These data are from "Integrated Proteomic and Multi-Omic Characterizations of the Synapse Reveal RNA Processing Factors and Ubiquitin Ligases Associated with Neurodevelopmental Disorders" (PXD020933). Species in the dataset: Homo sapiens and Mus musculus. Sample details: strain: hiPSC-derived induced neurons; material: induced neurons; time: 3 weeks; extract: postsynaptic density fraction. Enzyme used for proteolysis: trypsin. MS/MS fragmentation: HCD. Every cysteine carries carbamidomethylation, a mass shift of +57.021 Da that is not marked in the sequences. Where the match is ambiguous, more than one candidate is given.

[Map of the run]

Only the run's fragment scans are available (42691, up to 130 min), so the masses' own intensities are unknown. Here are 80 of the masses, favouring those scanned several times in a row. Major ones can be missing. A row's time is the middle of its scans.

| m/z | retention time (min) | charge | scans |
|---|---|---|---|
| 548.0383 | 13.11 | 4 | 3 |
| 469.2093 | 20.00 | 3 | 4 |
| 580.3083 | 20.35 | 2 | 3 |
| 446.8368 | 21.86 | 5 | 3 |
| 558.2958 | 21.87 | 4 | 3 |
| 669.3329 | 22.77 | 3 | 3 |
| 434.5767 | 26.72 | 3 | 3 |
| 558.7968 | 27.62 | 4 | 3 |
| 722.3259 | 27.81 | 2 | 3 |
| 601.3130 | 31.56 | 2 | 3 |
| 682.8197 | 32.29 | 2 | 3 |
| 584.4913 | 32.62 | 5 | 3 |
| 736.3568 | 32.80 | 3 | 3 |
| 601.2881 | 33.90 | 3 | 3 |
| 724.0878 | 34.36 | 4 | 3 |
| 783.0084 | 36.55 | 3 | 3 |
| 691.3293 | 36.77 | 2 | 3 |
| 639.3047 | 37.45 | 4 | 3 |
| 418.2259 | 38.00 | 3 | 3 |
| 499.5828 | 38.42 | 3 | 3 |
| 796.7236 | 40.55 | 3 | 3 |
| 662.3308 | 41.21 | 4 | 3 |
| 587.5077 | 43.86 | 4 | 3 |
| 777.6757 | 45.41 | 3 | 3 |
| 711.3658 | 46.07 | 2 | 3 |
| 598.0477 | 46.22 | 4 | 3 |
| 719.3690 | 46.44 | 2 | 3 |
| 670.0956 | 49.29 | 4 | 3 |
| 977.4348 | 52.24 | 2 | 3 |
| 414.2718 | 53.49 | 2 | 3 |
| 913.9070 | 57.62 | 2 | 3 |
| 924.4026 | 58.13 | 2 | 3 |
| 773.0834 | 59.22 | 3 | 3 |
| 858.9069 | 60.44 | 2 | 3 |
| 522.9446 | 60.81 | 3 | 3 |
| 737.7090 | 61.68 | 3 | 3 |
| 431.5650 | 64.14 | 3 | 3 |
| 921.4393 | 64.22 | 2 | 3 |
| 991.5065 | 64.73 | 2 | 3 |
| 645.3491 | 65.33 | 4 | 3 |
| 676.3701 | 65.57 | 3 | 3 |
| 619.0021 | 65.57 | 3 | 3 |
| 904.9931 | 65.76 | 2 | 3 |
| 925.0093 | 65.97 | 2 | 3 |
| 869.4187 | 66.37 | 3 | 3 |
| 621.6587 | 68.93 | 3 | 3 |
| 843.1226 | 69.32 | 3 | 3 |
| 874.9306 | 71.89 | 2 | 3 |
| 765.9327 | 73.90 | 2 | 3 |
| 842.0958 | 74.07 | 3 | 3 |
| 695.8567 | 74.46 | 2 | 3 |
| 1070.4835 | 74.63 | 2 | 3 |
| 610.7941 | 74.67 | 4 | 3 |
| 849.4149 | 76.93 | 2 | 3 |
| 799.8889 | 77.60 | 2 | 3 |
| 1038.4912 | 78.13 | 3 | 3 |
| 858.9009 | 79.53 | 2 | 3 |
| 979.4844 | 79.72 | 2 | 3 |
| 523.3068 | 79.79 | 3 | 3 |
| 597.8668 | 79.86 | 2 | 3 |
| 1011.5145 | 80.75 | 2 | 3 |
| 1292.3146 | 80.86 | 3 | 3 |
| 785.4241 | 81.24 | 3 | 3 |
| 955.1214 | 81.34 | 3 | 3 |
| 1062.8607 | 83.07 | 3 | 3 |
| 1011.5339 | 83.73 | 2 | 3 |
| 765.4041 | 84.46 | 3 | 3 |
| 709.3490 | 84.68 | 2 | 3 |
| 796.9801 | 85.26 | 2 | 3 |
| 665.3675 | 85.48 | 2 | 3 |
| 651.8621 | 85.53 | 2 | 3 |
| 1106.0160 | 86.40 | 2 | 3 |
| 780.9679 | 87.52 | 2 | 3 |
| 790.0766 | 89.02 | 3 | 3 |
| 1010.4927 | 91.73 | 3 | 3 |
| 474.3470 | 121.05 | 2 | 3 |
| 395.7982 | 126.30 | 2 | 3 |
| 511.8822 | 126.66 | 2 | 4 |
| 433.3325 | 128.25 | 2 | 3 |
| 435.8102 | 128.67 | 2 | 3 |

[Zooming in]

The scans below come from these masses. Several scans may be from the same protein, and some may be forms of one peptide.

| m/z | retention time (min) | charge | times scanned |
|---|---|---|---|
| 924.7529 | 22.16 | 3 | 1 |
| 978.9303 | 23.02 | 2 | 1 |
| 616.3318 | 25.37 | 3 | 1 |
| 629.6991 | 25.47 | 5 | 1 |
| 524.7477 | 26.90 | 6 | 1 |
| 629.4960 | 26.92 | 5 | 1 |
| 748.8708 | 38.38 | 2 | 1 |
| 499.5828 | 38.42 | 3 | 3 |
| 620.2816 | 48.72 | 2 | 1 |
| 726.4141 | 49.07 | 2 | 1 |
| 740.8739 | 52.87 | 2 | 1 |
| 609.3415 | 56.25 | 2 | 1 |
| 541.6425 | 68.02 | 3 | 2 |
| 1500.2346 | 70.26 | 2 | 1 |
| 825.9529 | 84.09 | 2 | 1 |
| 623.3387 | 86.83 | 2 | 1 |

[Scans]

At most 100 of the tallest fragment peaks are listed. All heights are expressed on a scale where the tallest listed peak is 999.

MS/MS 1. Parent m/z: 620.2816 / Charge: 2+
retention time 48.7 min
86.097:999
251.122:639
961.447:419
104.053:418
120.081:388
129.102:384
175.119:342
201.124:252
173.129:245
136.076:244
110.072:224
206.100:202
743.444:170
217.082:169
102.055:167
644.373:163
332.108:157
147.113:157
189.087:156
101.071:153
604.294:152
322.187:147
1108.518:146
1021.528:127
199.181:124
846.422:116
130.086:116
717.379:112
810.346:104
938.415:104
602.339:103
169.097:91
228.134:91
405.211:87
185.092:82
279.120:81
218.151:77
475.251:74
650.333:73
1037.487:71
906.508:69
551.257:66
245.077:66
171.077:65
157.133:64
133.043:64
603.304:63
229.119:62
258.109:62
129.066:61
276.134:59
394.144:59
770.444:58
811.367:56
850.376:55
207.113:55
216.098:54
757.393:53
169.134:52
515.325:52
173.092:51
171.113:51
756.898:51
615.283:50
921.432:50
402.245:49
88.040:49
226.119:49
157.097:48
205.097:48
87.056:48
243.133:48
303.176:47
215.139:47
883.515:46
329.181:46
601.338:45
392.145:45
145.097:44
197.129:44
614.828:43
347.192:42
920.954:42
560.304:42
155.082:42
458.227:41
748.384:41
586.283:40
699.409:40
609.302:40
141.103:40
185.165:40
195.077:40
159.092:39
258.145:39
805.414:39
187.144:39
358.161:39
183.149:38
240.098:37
Assigned peaks:
147.113	y(1) +K
218.151	y(2) +A
347.192	y(3) +E
475.251	y(4) +Q
604.294	y(5) +E
717.379	y(6) +L
846.422	y(7) +E
961.447	y(8) +D
1108.518	y(9) +F
279.120	b(2) +MF
394.144	b(3) +D
129.102	y(1)-H2O
130.086	y(1)-NH3
201.124	y(2)-NH3
329.181	y(3)-H2O
458.227	y(4)-NH3
586.283	y(5)-H2O
251.122	a(2)
358.161	internal DEL
392.145	internal FDE
86.097	L/I immonium
88.040	D immonium
101.071	Q immonium
102.055	E immonium
104.053	M immonium
120.081	F immonium
Top hit: MFDELEQEAK, very high
Looks chimeric with: SEDYVELVQR, 2+, precursor 619.30. Ions: y(1) 175.119, b(2) 217.082, y(2) 303.176, b(3) 332.108, y(3) 402.245, y(5) 644.373, y(6) 743.444, y(7) 906.508, y(8) 1021.528

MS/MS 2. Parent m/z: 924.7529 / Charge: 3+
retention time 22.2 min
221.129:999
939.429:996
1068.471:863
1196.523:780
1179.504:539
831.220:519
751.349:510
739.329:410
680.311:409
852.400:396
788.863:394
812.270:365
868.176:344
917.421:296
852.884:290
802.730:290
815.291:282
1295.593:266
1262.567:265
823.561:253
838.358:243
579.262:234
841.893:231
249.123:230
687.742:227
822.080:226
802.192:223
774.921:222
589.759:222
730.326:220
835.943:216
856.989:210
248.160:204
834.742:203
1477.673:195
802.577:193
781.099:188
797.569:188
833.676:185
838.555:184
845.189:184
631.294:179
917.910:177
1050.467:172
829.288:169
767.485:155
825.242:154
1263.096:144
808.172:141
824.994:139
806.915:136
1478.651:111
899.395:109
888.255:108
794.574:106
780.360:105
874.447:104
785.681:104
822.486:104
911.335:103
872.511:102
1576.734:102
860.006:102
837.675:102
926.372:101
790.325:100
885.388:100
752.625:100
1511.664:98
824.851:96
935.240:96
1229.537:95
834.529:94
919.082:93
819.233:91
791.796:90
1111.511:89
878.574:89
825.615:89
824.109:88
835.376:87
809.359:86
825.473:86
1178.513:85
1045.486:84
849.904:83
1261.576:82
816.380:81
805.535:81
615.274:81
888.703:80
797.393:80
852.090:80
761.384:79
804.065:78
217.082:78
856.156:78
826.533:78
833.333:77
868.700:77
Assigned peaks:
248.160	y(2) +TK
579.262	y(5) +SDE
680.311	y(6) +T
751.349	y(7) +A
852.400	y(8) +T
939.429	y(9) +S
1068.471	y(10) +E
1196.523	y(11) +Q
1295.593	y(12) +V
1511.664	y(14) +SE
1111.511	y(20)++
1262.567	y(24)++
249.123	b(2) +TF
1045.486	b(10)
1261.576	b(12) +TD
631.294	b(12)++
1477.673	b(14) +SE
739.329	b(14)++
1576.734	b(15) +V
788.863	b(15)++
852.884	b(16)++ +Q
917.421	b(17)++ +E
835.376	y(8)-NH3
1050.467	y(10)-H2O
1178.513	y(11)-H2O
1179.504	y(11)-NH3
589.759	y(11)-H2O++
730.326	b(14)-H2O++
780.360	b(15)-NH3++
221.129	a(2)
919.082	precursor-NH3+++
217.082	internal TD
Top hit: TFGSSAHKTQTDSEVQESTATSDETK, very high

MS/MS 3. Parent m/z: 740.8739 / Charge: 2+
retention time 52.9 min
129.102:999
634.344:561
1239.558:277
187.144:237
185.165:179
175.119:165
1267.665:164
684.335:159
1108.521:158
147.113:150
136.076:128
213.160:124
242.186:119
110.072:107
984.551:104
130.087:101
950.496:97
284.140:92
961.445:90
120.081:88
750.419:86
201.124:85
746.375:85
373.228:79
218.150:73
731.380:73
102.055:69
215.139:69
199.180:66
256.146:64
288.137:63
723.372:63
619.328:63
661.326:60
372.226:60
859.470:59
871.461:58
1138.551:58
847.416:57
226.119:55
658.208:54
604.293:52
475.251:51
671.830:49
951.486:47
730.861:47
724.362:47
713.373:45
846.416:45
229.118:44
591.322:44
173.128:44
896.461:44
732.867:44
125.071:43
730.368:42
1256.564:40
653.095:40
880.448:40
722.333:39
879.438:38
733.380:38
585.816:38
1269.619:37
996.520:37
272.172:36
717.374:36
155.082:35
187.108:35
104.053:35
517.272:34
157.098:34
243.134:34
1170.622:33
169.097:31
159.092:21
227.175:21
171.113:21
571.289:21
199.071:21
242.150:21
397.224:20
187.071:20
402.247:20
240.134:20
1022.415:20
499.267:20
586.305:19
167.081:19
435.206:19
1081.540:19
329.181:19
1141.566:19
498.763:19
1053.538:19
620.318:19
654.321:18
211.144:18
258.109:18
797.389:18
Compared with scan 1, this peptide measures about 241.18 Da heavier. The peaks in common include that scan's y(1), y(2), y(4), y(5), y(6), y(7), y(8) and y(9).
Assigned peaks:
147.113	y(1) +K
218.150	y(2) +A
475.251	y(4) +QE
604.293	y(5) +E
717.374	y(6) +L
846.416	y(7) +E
961.445	y(8) +D
1108.521	y(9) +F
1239.558	y(10) +M
684.335	y(11)++ +K
242.186	b(2) +IK
373.228	b(3) +M
129.102	y(1)-H2O
130.087	y(1)-NH3
201.124	y(2)-NH3
329.181	y(3)-H2O
102.055	E immonium
104.053	M immonium
120.081	F immonium
Top hit: IKMFDELEQEAK, very high
Looks chimeric with: TIPWLEDRVPQK, 2+, precursor 741.41. Ions: b(2) 215.139, y(3) 372.226, y(7) 871.461, y(8) 984.551, y(9) 1170.622

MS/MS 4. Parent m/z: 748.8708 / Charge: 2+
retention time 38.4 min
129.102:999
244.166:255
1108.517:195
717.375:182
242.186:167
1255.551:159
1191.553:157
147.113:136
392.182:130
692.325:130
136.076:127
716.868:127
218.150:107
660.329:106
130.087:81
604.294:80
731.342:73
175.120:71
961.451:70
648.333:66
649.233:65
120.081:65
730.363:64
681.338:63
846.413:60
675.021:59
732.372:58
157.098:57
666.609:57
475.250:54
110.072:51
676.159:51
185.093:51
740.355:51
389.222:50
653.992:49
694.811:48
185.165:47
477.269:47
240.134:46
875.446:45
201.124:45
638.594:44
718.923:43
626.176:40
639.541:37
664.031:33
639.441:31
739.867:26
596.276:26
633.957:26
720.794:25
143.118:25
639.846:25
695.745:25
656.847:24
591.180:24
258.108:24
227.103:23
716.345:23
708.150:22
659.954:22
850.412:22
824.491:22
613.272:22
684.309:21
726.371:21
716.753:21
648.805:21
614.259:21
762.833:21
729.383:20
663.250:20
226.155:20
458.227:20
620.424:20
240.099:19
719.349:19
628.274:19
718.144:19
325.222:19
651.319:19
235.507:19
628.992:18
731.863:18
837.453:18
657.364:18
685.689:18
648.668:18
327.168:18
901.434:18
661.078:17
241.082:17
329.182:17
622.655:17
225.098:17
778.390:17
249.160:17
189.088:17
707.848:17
Against scan 3, this peptide measures about 15.99 Da heavier. Shared peaks include that scan's y(1), y(2), y(4), y(5), y(6), y(7), y(8) and y(9). Moved by the same mass, divided by the ion's charge: scan 3's b(3) to 389.222, y(10) to 1255.551, y(11)++ to 692.325.
Assigned peaks:
147.113	y(1) +K
218.150	y(2) +A
475.250	y(4) +QE
604.294	y(5) +E
717.375	y(6) +L
846.413	y(7) +E
961.451	y(8) +D
1108.517	y(9) +F
1255.551	y(10) +M(ox)
628.274	y(10)++
692.325	y(11)++ +K
242.186	b(2) +IK
389.222	b(3) +M(ox)
651.319	b(5) +FD
129.102	y(1)-H2O
130.087	y(1)-NH3
201.124	y(2)-NH3
329.182	y(3)-H2O
458.227	y(4)-NH3
1191.553	y(10)-CH4SO
596.276	y(10)-CH4SO++
660.329	y(11)-CH4SO++
325.222	b(3)-CH4SO
875.446	b(7)-H2O
716.868	precursor-CH4SO++
739.867	precursor-H2O++
740.355	precursor-NH3++
120.081	F immonium
Top hit: IKM(ox)FDELEQEAK, very high

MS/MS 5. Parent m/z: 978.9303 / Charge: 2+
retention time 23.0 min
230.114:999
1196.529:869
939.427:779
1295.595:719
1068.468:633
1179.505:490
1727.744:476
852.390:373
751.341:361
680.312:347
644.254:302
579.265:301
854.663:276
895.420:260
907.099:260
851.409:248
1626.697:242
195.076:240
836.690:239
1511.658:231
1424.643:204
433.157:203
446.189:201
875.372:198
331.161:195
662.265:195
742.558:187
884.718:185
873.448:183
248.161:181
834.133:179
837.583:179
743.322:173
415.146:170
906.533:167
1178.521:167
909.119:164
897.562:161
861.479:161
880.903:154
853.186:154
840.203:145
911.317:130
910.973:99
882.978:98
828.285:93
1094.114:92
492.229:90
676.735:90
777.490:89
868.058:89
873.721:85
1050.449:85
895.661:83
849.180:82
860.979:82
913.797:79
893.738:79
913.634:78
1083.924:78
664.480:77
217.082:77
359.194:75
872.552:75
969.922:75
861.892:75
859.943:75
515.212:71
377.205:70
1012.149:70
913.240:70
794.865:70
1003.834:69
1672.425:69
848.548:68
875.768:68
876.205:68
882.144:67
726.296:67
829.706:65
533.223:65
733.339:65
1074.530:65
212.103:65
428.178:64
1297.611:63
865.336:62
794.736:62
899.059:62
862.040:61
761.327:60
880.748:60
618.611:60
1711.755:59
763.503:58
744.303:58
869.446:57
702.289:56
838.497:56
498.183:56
Against scan 2, the neutral mass is about 815.39 Da lighter. Shared peaks include scan 2's y(6), y(7), y(8), y(9), y(10), y(11), y(12) and y(14). Shifted by that mass: that scan's b(12) to 446.189 (b(4) here), b(15) to 761.327 (b(7) here).
Assigned peaks:
248.161	y(2) +TK
377.205	y(3) +E
492.229	y(4) +D
579.265	y(5) +S
680.312	y(6) +T
751.341	y(7) +A
852.390	y(8) +T
939.427	y(9) +S
1068.468	y(10) +E
1196.529	y(11) +Q
1295.595	y(12) +V
1424.643	y(13) +E
1511.658	y(14) +S
1626.697	y(15) +D
1727.744	y(16) +T
230.114	b(2) +TQ
331.161	b(3) +T
446.189	b(4) +D
533.223	b(5) +S
662.265	b(6) +E
761.327	b(7) +V
359.194	y(3)-H2O
733.339	y(7)-H2O
1050.449	y(10)-H2O
1178.521	y(11)-H2O
1179.505	y(11)-NH3
212.103	b(2)-H2O
428.178	b(4)-H2O
515.212	b(5)-H2O
644.254	b(6)-H2O
743.322	b(7)-H2O
744.303	b(7)-NH3
969.922	precursor-H2O++
217.082	internal TD
433.157	internal TDSE
Top hit: TQTDSEVQESTATSDETK, very high

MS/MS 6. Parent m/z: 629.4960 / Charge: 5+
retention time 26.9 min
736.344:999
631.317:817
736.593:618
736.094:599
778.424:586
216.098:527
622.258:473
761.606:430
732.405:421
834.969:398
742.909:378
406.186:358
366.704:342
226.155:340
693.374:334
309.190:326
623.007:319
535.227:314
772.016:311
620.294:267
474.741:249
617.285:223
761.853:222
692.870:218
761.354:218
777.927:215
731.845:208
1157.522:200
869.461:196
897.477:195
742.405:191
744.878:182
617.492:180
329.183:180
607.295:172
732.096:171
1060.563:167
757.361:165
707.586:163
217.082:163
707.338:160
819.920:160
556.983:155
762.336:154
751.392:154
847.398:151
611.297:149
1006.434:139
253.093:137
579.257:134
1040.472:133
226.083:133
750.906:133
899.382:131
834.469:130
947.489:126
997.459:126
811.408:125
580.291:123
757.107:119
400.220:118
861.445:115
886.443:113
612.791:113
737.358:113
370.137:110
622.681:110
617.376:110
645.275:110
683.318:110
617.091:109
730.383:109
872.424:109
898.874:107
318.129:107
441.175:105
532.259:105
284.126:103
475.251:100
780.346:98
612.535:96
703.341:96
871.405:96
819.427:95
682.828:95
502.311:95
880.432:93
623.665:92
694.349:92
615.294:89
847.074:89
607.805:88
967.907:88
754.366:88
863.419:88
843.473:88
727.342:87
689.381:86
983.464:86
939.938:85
Assigned peaks:
617.376	y(5)
309.190	y(5)++
732.405	y(6) +N(deam)
366.704	y(6)++
861.445	y(7) +E
474.741	y(8)++ +S
532.259	y(9)++ +D
898.874	y(15)++
645.275	y(16)+++ +H
1157.522	y(20)++
772.016	y(20)+++
847.074	y(22)+++ +PK
318.129	b(3) +TTD
983.464	b(18)++
730.383	b(14)-NH3++
899.382	y(15)++ 13C
Top hit: TTDVSTPKPAVIHECAEEDDSEN(deam)GEKKR, high

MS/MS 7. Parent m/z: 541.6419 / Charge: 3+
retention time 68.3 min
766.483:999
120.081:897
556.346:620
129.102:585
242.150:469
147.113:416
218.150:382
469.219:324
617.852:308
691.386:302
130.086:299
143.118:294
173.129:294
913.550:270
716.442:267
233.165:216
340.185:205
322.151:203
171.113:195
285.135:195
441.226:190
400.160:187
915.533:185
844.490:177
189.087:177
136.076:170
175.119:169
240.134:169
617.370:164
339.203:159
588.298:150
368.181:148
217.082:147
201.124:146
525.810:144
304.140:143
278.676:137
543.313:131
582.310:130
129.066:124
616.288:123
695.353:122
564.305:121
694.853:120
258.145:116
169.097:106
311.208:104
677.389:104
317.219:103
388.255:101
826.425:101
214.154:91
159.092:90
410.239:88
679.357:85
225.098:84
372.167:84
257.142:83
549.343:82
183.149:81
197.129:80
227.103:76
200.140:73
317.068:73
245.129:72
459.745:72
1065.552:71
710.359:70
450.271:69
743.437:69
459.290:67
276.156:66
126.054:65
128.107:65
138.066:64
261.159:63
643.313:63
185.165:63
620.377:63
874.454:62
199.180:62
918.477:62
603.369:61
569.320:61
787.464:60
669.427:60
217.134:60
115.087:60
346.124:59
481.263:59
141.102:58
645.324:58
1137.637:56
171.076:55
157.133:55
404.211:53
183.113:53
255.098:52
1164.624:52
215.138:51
Assigned peaks:
147.113	y(1) +K
218.150	y(2) +A
317.219	y(3) +V
388.255	y(4) +A
459.290	y(5) +A
556.346	y(6) +P
278.676	y(6)++
669.427	y(7) +L
766.483	y(8) +P
913.550	y(9) +F
525.810	y(10)++ +H
1137.637	y(11) +S
569.320	y(11)++
617.852	y(12)++ +P
691.386	y(13)++ +F
129.066	b(2) +AG
242.150	b(3) +I
710.359	b(7)
1164.624	b(11)
129.102	y(1)-H2O
130.086	y(1)-NH3
200.140	y(2)-H2O
201.124	y(2)-NH3
214.154	a(3)
141.102	internal PA-CO
143.118	internal GI-CO
169.097	internal PA
171.113	internal GI
217.134	internal FP-CO
225.098	internal SH
233.165	internal IF-CO
240.134	internal PAA
245.129	internal FP
257.142	internal HF-CO
261.159	internal IF
285.135	internal HF
304.140	internal PSH-H2O
322.151	internal PSH
339.203	internal PAAV
372.167	internal SHF
410.239	internal PAAVA
450.271	internal PLPAA
469.219	internal FPSH
549.343	internal PLPAAV
679.357	internal PSHFPL
120.081	F immonium
Top hit: AGIFPSHFPLPAAVAK, very high

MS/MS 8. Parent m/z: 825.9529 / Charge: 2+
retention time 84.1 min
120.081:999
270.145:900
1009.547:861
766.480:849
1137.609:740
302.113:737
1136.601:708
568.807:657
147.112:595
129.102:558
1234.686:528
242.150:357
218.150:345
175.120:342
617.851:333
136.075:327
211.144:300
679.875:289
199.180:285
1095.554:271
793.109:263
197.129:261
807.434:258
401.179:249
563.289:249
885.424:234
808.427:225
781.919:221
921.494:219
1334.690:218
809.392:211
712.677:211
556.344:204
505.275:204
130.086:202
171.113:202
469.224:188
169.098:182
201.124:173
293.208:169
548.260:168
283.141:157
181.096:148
Assigned peaks:
147.112	y(1) +K
218.150	y(2) +A
556.344	y(6)
766.480	y(8) +PL
1234.686	y(12)
617.851	y(12)++
270.145	b(3) +(fo)-AGI
885.424	b(8)
1095.554	b(10) +PL
1334.690	b(13) +PAA
129.102	y(1)-H2O
130.086	y(1)-NH3
201.124	y(2)-NH3
242.150	a(3)
120.081	F immonium
Top hit: (fo)-AGIFPSHFPLPAAVAK, very low

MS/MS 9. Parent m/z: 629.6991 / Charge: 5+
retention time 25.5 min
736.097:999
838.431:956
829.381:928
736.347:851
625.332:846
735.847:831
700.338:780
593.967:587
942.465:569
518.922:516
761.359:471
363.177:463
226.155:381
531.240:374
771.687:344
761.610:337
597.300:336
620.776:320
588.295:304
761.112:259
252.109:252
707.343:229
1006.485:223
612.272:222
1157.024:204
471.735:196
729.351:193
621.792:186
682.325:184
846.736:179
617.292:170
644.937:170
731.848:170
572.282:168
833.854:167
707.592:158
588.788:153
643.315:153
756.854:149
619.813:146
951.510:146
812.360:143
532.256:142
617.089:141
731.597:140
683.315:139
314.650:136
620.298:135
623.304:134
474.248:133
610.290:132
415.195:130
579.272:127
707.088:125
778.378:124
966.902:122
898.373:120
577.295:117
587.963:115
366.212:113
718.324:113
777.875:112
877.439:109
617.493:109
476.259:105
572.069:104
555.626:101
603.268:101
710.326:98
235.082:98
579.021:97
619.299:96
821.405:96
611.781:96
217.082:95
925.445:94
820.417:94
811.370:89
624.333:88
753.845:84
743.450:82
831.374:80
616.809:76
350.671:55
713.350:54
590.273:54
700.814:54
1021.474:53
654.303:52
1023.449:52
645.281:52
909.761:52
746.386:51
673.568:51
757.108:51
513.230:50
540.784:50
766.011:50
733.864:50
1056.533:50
Assigned peaks:
366.212	y(6)++
474.248	y(8)++ +SE
718.324	y(12)++
753.845	y(13)++ +A
833.854	y(14)++ +C
898.373	y(15)++ +E
966.902	y(16)++ +H
644.937	y(16)+++
1023.449	y(17)++ +I
1157.024	y(20)++ +PAV
771.687	y(20)+++
846.736	y(22)+++ +PK
942.465	y(25)+++ +VST
645.281	y(11)-NH3++
540.784	b(11)-NH3++
Top hit: TTDVSTPKPAVIHECAEEDDSENGEKKR picked at isotope +2, high

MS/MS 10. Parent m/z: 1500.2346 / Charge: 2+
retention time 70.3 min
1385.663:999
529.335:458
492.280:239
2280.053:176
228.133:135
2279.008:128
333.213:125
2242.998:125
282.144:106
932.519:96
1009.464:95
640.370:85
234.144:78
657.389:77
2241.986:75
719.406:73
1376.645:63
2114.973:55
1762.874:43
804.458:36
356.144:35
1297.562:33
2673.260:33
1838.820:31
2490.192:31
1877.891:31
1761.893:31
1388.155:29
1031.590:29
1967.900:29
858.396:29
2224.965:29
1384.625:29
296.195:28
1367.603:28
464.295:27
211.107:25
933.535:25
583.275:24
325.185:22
Assigned peaks:
234.144	y(2) +SK
333.213	y(3) +V
529.335	y(5) +PV
657.389	y(6) +Q
804.458	y(7) +F
932.519	y(8) +Q
1031.590	y(9) +V
2673.260	y(25)
1385.663	y(26)++ +P
228.133	b(2) +VQ
325.185	b(3) +P
719.406	b(7)
640.370	y(6)-NH3
1376.645	y(26)-H2O++
211.107	b(2)-NH3
282.144	internal PPS
296.195	internal PVV
356.144	internal PEE
492.280	internal PPSPL
583.275	internal PEEVQ
Top hit: VQPPSPLPSSMDSNSSPEEVQFQPVVSK picked at isotope +2, high

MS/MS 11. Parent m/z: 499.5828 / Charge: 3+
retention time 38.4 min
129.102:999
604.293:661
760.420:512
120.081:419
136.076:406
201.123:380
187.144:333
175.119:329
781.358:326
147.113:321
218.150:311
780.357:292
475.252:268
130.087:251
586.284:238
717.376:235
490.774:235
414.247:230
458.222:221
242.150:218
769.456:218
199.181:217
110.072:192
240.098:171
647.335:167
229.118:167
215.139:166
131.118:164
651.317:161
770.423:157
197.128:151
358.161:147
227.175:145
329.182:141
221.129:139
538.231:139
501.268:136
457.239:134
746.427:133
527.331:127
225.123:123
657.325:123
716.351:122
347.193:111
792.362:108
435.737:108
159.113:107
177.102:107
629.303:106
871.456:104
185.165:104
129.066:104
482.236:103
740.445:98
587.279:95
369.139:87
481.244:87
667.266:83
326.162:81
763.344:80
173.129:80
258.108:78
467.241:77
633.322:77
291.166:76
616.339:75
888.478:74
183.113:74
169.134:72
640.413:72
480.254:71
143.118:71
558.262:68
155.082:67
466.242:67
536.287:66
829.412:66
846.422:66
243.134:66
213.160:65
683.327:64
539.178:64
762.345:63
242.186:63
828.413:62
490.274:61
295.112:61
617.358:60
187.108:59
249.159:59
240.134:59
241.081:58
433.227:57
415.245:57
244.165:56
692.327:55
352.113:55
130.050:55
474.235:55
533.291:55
The same neutral mass as scan 4, at another charge and at about the same time. Shared peaks include that scan's b(5), y(1), y(2), y(4), y(5), y(6), y(7) and y(11)++.
Assigned peaks:
147.113	y(1) +K
218.150	y(2) +A
347.193	y(3) +E
475.252	y(4) +Q
604.293	y(5) +E
717.376	y(6) +L
846.422	y(7) +E
692.327	y(11)++
242.186	b(2) +IK
536.287	b(4) +M(ox)F
651.317	b(5) +D
326.162	b(5)++
780.357	b(6) +E
129.102	y(1)-H2O
130.087	y(1)-NH3
201.123	y(2)-NH3
329.182	y(3)-H2O
457.239	y(4)-H2O
458.222	y(4)-NH3
586.284	y(5)-H2O
828.413	y(7)-H2O
683.327	y(11)-H2O++
762.345	b(6)-H2O
358.161	internal DEL
538.231	internal KM(ox)FD
539.178	internal M(ox)FDE
120.081	F immonium
829.412	y(7)-H2O 13C
Top hit: IKM(ox)FDELEQEAK, very high

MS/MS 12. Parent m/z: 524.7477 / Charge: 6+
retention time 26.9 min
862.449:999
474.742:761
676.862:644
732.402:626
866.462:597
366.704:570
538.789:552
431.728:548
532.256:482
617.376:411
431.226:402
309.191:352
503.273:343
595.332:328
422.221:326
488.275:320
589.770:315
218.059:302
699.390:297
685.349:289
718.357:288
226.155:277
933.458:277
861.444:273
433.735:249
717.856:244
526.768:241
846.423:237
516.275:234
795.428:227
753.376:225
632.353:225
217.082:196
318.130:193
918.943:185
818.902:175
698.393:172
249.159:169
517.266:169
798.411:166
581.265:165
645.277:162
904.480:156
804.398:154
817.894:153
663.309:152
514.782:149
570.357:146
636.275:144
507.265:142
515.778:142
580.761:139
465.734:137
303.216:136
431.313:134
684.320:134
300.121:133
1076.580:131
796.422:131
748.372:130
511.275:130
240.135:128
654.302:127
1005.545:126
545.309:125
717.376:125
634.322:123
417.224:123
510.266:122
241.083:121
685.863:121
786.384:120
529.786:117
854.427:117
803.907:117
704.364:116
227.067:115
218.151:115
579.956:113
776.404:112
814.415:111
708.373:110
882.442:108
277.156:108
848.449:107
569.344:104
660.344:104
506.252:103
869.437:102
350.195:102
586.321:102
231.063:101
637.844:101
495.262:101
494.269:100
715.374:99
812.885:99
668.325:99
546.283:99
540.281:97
Same neutral mass as scan 6, in a different charge state and at about the same time. Shared peaks include that scan's b(3), y(5), y(5)++, y(6), y(6)++, y(7), y(8)++ and y(9)++.
Assigned peaks:
303.216	y(2) +KR
431.313	y(3) +K
617.376	y(5) +GE
309.191	y(5)++
732.402	y(6) +N(deam)
366.704	y(6)++
861.444	y(7) +E
431.226	y(7)++
474.742	y(8)++ +S
532.256	y(9)++ +D
589.770	y(10)++ +D
318.130	b(3) +TTD
818.902	b(15)++
854.427	b(16)++ +A
918.943	b(17)++ +E
715.374	y(6)-NH3
422.221	y(7)-H2O++
465.734	y(8)-H2O++
580.761	y(10)-H2O++
300.121	b(3)-H2O
684.320	b(7)-H2O
581.265	y(10)-H2O++ 13C
Top hit: TTDVSTPKPAVIHECAEEDDSEN(deam)GEKKR, high

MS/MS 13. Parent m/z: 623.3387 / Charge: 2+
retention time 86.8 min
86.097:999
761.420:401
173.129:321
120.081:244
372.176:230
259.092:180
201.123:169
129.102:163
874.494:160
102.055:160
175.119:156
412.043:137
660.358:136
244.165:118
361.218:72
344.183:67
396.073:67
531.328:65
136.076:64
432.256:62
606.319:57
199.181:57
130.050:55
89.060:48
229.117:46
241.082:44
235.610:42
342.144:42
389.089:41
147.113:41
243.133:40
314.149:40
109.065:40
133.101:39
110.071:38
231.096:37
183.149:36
Assigned peaks:
175.119	y(1) +R
361.218	y(3) +SV
432.256	y(4) +A
531.328	y(5) +V
660.358	y(6) +E
761.420	y(7) +T
874.494	y(8) +L
130.050	b(1) +(fo)-T
259.092	b(2) +E
372.176	b(3) +L
241.082	b(2)-H2O
102.055	a(1)
231.096	a(2)
344.183	a(3)
201.123	internal EV-CO
229.117	internal EV
243.133	internal EL
86.097	L/I immonium
Top hit: (fo)-TELLTEVASVR, high

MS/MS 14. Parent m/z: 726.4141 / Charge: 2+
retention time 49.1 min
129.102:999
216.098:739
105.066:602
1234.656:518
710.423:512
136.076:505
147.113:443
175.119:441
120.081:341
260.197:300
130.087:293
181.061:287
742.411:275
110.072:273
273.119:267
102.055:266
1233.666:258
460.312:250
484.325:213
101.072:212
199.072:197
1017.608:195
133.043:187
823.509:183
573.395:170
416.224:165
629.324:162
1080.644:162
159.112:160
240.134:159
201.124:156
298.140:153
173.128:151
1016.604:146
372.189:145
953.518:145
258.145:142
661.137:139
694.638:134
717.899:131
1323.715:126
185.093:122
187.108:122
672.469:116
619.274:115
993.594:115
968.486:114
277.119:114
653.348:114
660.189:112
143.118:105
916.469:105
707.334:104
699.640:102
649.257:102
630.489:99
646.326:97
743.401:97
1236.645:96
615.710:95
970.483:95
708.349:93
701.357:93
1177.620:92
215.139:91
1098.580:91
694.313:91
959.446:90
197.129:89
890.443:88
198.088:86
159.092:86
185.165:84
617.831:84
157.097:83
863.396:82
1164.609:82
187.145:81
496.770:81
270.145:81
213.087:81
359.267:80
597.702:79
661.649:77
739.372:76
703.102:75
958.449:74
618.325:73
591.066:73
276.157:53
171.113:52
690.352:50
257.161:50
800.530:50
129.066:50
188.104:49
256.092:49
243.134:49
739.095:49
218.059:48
Assigned peaks:
175.119	y(1) +R
484.325	y(4) +PVI
710.423	y(6) +PE
823.509	y(7) +L
993.594	y(9) +GL
1080.644	y(10) +S
1323.715	y(13) +GAD
257.161	b(3) +KGA
372.189	b(4) +D
629.324	b(7) +SGL
742.411	b(8) +L
968.486	b(10) +PE
1164.609	b(12) +PV
240.134	b(3)-NH3
717.899	precursor-NH3++
102.055	E immonium
Top hit: KGADSGLLPEPVIR, very high
Looks chimeric with: SQGCSEQVLTVLK, 2+, precursor 724.88. Ions: y(1) 147.113, b(2) 216.098, y(2) 260.197, b(3) 273.119, y(3) 359.267, y(4) 460.312, y(5) 573.395, y(6) 672.469, y(7) 800.530, y(9) 1016.604

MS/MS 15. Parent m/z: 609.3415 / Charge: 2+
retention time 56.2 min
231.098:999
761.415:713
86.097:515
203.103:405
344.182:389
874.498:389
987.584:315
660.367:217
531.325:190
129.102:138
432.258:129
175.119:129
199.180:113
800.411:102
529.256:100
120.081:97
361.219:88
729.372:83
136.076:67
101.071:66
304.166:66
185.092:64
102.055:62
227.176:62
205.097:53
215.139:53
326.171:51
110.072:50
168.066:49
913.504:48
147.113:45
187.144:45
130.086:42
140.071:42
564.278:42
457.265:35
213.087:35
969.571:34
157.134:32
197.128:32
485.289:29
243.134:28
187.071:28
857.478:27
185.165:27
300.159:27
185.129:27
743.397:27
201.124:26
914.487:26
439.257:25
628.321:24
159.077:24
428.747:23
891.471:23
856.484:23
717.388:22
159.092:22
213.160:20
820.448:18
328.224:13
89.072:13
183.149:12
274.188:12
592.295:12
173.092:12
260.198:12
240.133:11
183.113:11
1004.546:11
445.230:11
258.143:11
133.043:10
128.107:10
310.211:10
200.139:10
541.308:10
Against scan 13, the neutral mass is about 27.99 Da lighter. Recurring here: that scan's y(1), y(3), y(4), y(5), y(6), y(7) and y(8). Shifted by that mass: that scan's b(2) to 231.098, b(3) to 344.182.
Assigned peaks:
175.119	y(1) +R
274.188	y(2) +V
361.219	y(3) +S
432.258	y(4) +A
531.325	y(5) +V
660.367	y(6) +E
761.415	y(7) +T
874.498	y(8) +L
987.584	y(9) +L
231.098	b(2) +TE
344.182	b(3) +L
457.265	b(4) +L
856.484	y(8)-H2O
428.747	y(8)-H2O++
969.571	y(9)-H2O
485.289	y(9)-H2O++
213.087	b(2)-H2O
326.171	b(3)-H2O
439.257	b(4)-H2O
203.103	a(2)
159.077	internal AS
187.144	internal LT-CO
197.128	internal LT-H2O
199.180	internal LL-CO
215.139	internal LT
227.176	internal LL
240.133	internal VAS-H2O
243.134	internal EL
258.143	internal VAS
310.211	internal LLT-H2O
328.224	internal LLT
86.097	L/I immonium
102.055	E immonium
Top hit: TELLTEVASVR, very high

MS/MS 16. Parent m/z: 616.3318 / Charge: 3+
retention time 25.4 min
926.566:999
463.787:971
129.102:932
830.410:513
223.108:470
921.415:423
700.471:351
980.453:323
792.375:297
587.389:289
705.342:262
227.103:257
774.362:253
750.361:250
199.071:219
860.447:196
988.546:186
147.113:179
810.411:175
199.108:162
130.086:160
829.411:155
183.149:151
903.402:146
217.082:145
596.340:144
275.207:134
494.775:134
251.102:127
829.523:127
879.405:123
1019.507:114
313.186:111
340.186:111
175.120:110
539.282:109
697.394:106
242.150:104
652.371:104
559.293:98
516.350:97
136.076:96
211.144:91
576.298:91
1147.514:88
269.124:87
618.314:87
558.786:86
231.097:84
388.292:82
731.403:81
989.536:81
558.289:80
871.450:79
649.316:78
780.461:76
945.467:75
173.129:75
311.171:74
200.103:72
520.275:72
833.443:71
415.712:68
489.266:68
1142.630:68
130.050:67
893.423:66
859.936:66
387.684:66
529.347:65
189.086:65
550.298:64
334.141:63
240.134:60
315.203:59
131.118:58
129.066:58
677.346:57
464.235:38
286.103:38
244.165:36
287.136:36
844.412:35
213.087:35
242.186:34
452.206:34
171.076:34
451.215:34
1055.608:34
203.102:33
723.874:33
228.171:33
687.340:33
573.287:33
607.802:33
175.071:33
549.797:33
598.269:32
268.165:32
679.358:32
Assigned peaks:
147.113	y(1) +K
275.207	y(2) +K
388.292	y(3) +L
516.350	y(4) +Q
587.389	y(5) +A
700.471	y(6) +L
926.566	y(8) +PE
463.787	y(8)++
1055.608	y(9) +E
810.411	y(15)++
859.936	y(16)++ +V
228.171	b(2) +KV
315.203	b(3) +S
489.266	b(5) +SS
576.298	b(6) +S
705.342	b(7) +E
792.375	b(8) +S
921.415	b(9) +E
1147.514	b(11) +PE
129.102	y(1)-H2O
130.086	y(1)-NH3
211.144	b(2)-NH3
558.289	b(6)-H2O
774.362	b(8)-H2O
387.684	b(8)-H2O++
903.402	b(9)-H2O
452.206	b(9)-H2O++
677.346	a(7)
893.423	a(9)
175.071	internal SS
189.086	internal SE-CO
199.071	internal SE-H2O
199.108	internal EP-CO
200.103	internal AQ
217.082	internal SE
227.103	internal EP
242.150	internal QL
242.186	internal LK
313.186	internal LAQ
340.186	internal PEL
539.282	internal PELAQ
Top hit: KVSSSSESEPELAQLKK, very high

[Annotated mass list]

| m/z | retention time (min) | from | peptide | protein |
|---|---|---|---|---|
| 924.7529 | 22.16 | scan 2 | TFGSSAHKTQTDSEVQESTATSDETK | ANK2 |
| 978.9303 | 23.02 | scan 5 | TQTDSEVQESTATSDETK | ANK2 |
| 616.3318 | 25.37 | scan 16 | KVSSSSESEPELAQLKK | ANK2 |
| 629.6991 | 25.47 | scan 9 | TTDVSTPKPAVIHECAEEDDSENGEKKR picked at isotope +2 | ANK2 |
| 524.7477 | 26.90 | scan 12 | TTDVSTPKPAVIHECAEEDDSEN(deam)GEKKR | ANK2 |
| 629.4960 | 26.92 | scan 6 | TTDVSTPKPAVIHECAEEDDSEN(deam)GEKKR | ANK2 |
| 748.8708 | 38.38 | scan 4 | IKM(ox)FDELEQEAK | ANK2 |
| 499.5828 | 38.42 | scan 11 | IKM(ox)FDELEQEAK | ANK2 |
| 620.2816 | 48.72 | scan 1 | MFDELEQEAK | ANK2 |
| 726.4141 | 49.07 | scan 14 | KGADSGLLPEPVIR | ANK2 |
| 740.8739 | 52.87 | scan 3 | IKMFDELEQEAK | ANK2 |
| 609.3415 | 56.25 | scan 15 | TELLTEVASVR | ANK2 |
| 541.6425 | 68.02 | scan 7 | AGIFPSHFPLPAAVAK | ANK2 |
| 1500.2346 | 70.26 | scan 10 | VQPPSPLPSSMDSNSSPEEVQFQPVVSK picked at isotope +2 | ANK2 |
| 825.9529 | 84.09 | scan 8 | (fo)-AGIFPSHFPLPAAVAK (only a guess) | ANK2, if the peptide is right |
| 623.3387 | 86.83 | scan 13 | (fo)-TELLTEVASVR | ANK2 |

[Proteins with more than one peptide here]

- Scans 1, 2, 3, 4, 5, 6, 7, 9, 10, 11, 12, 13, 14, 15 and 16: 10 peptides of Ankyrin-2 (ANK2, Q01484). These scans cover residues 2355-2380, 2480-2506, 2554-2581, 2595-2606 and 2659-2716 of its 3957 residues. Scan 8 may belong here too.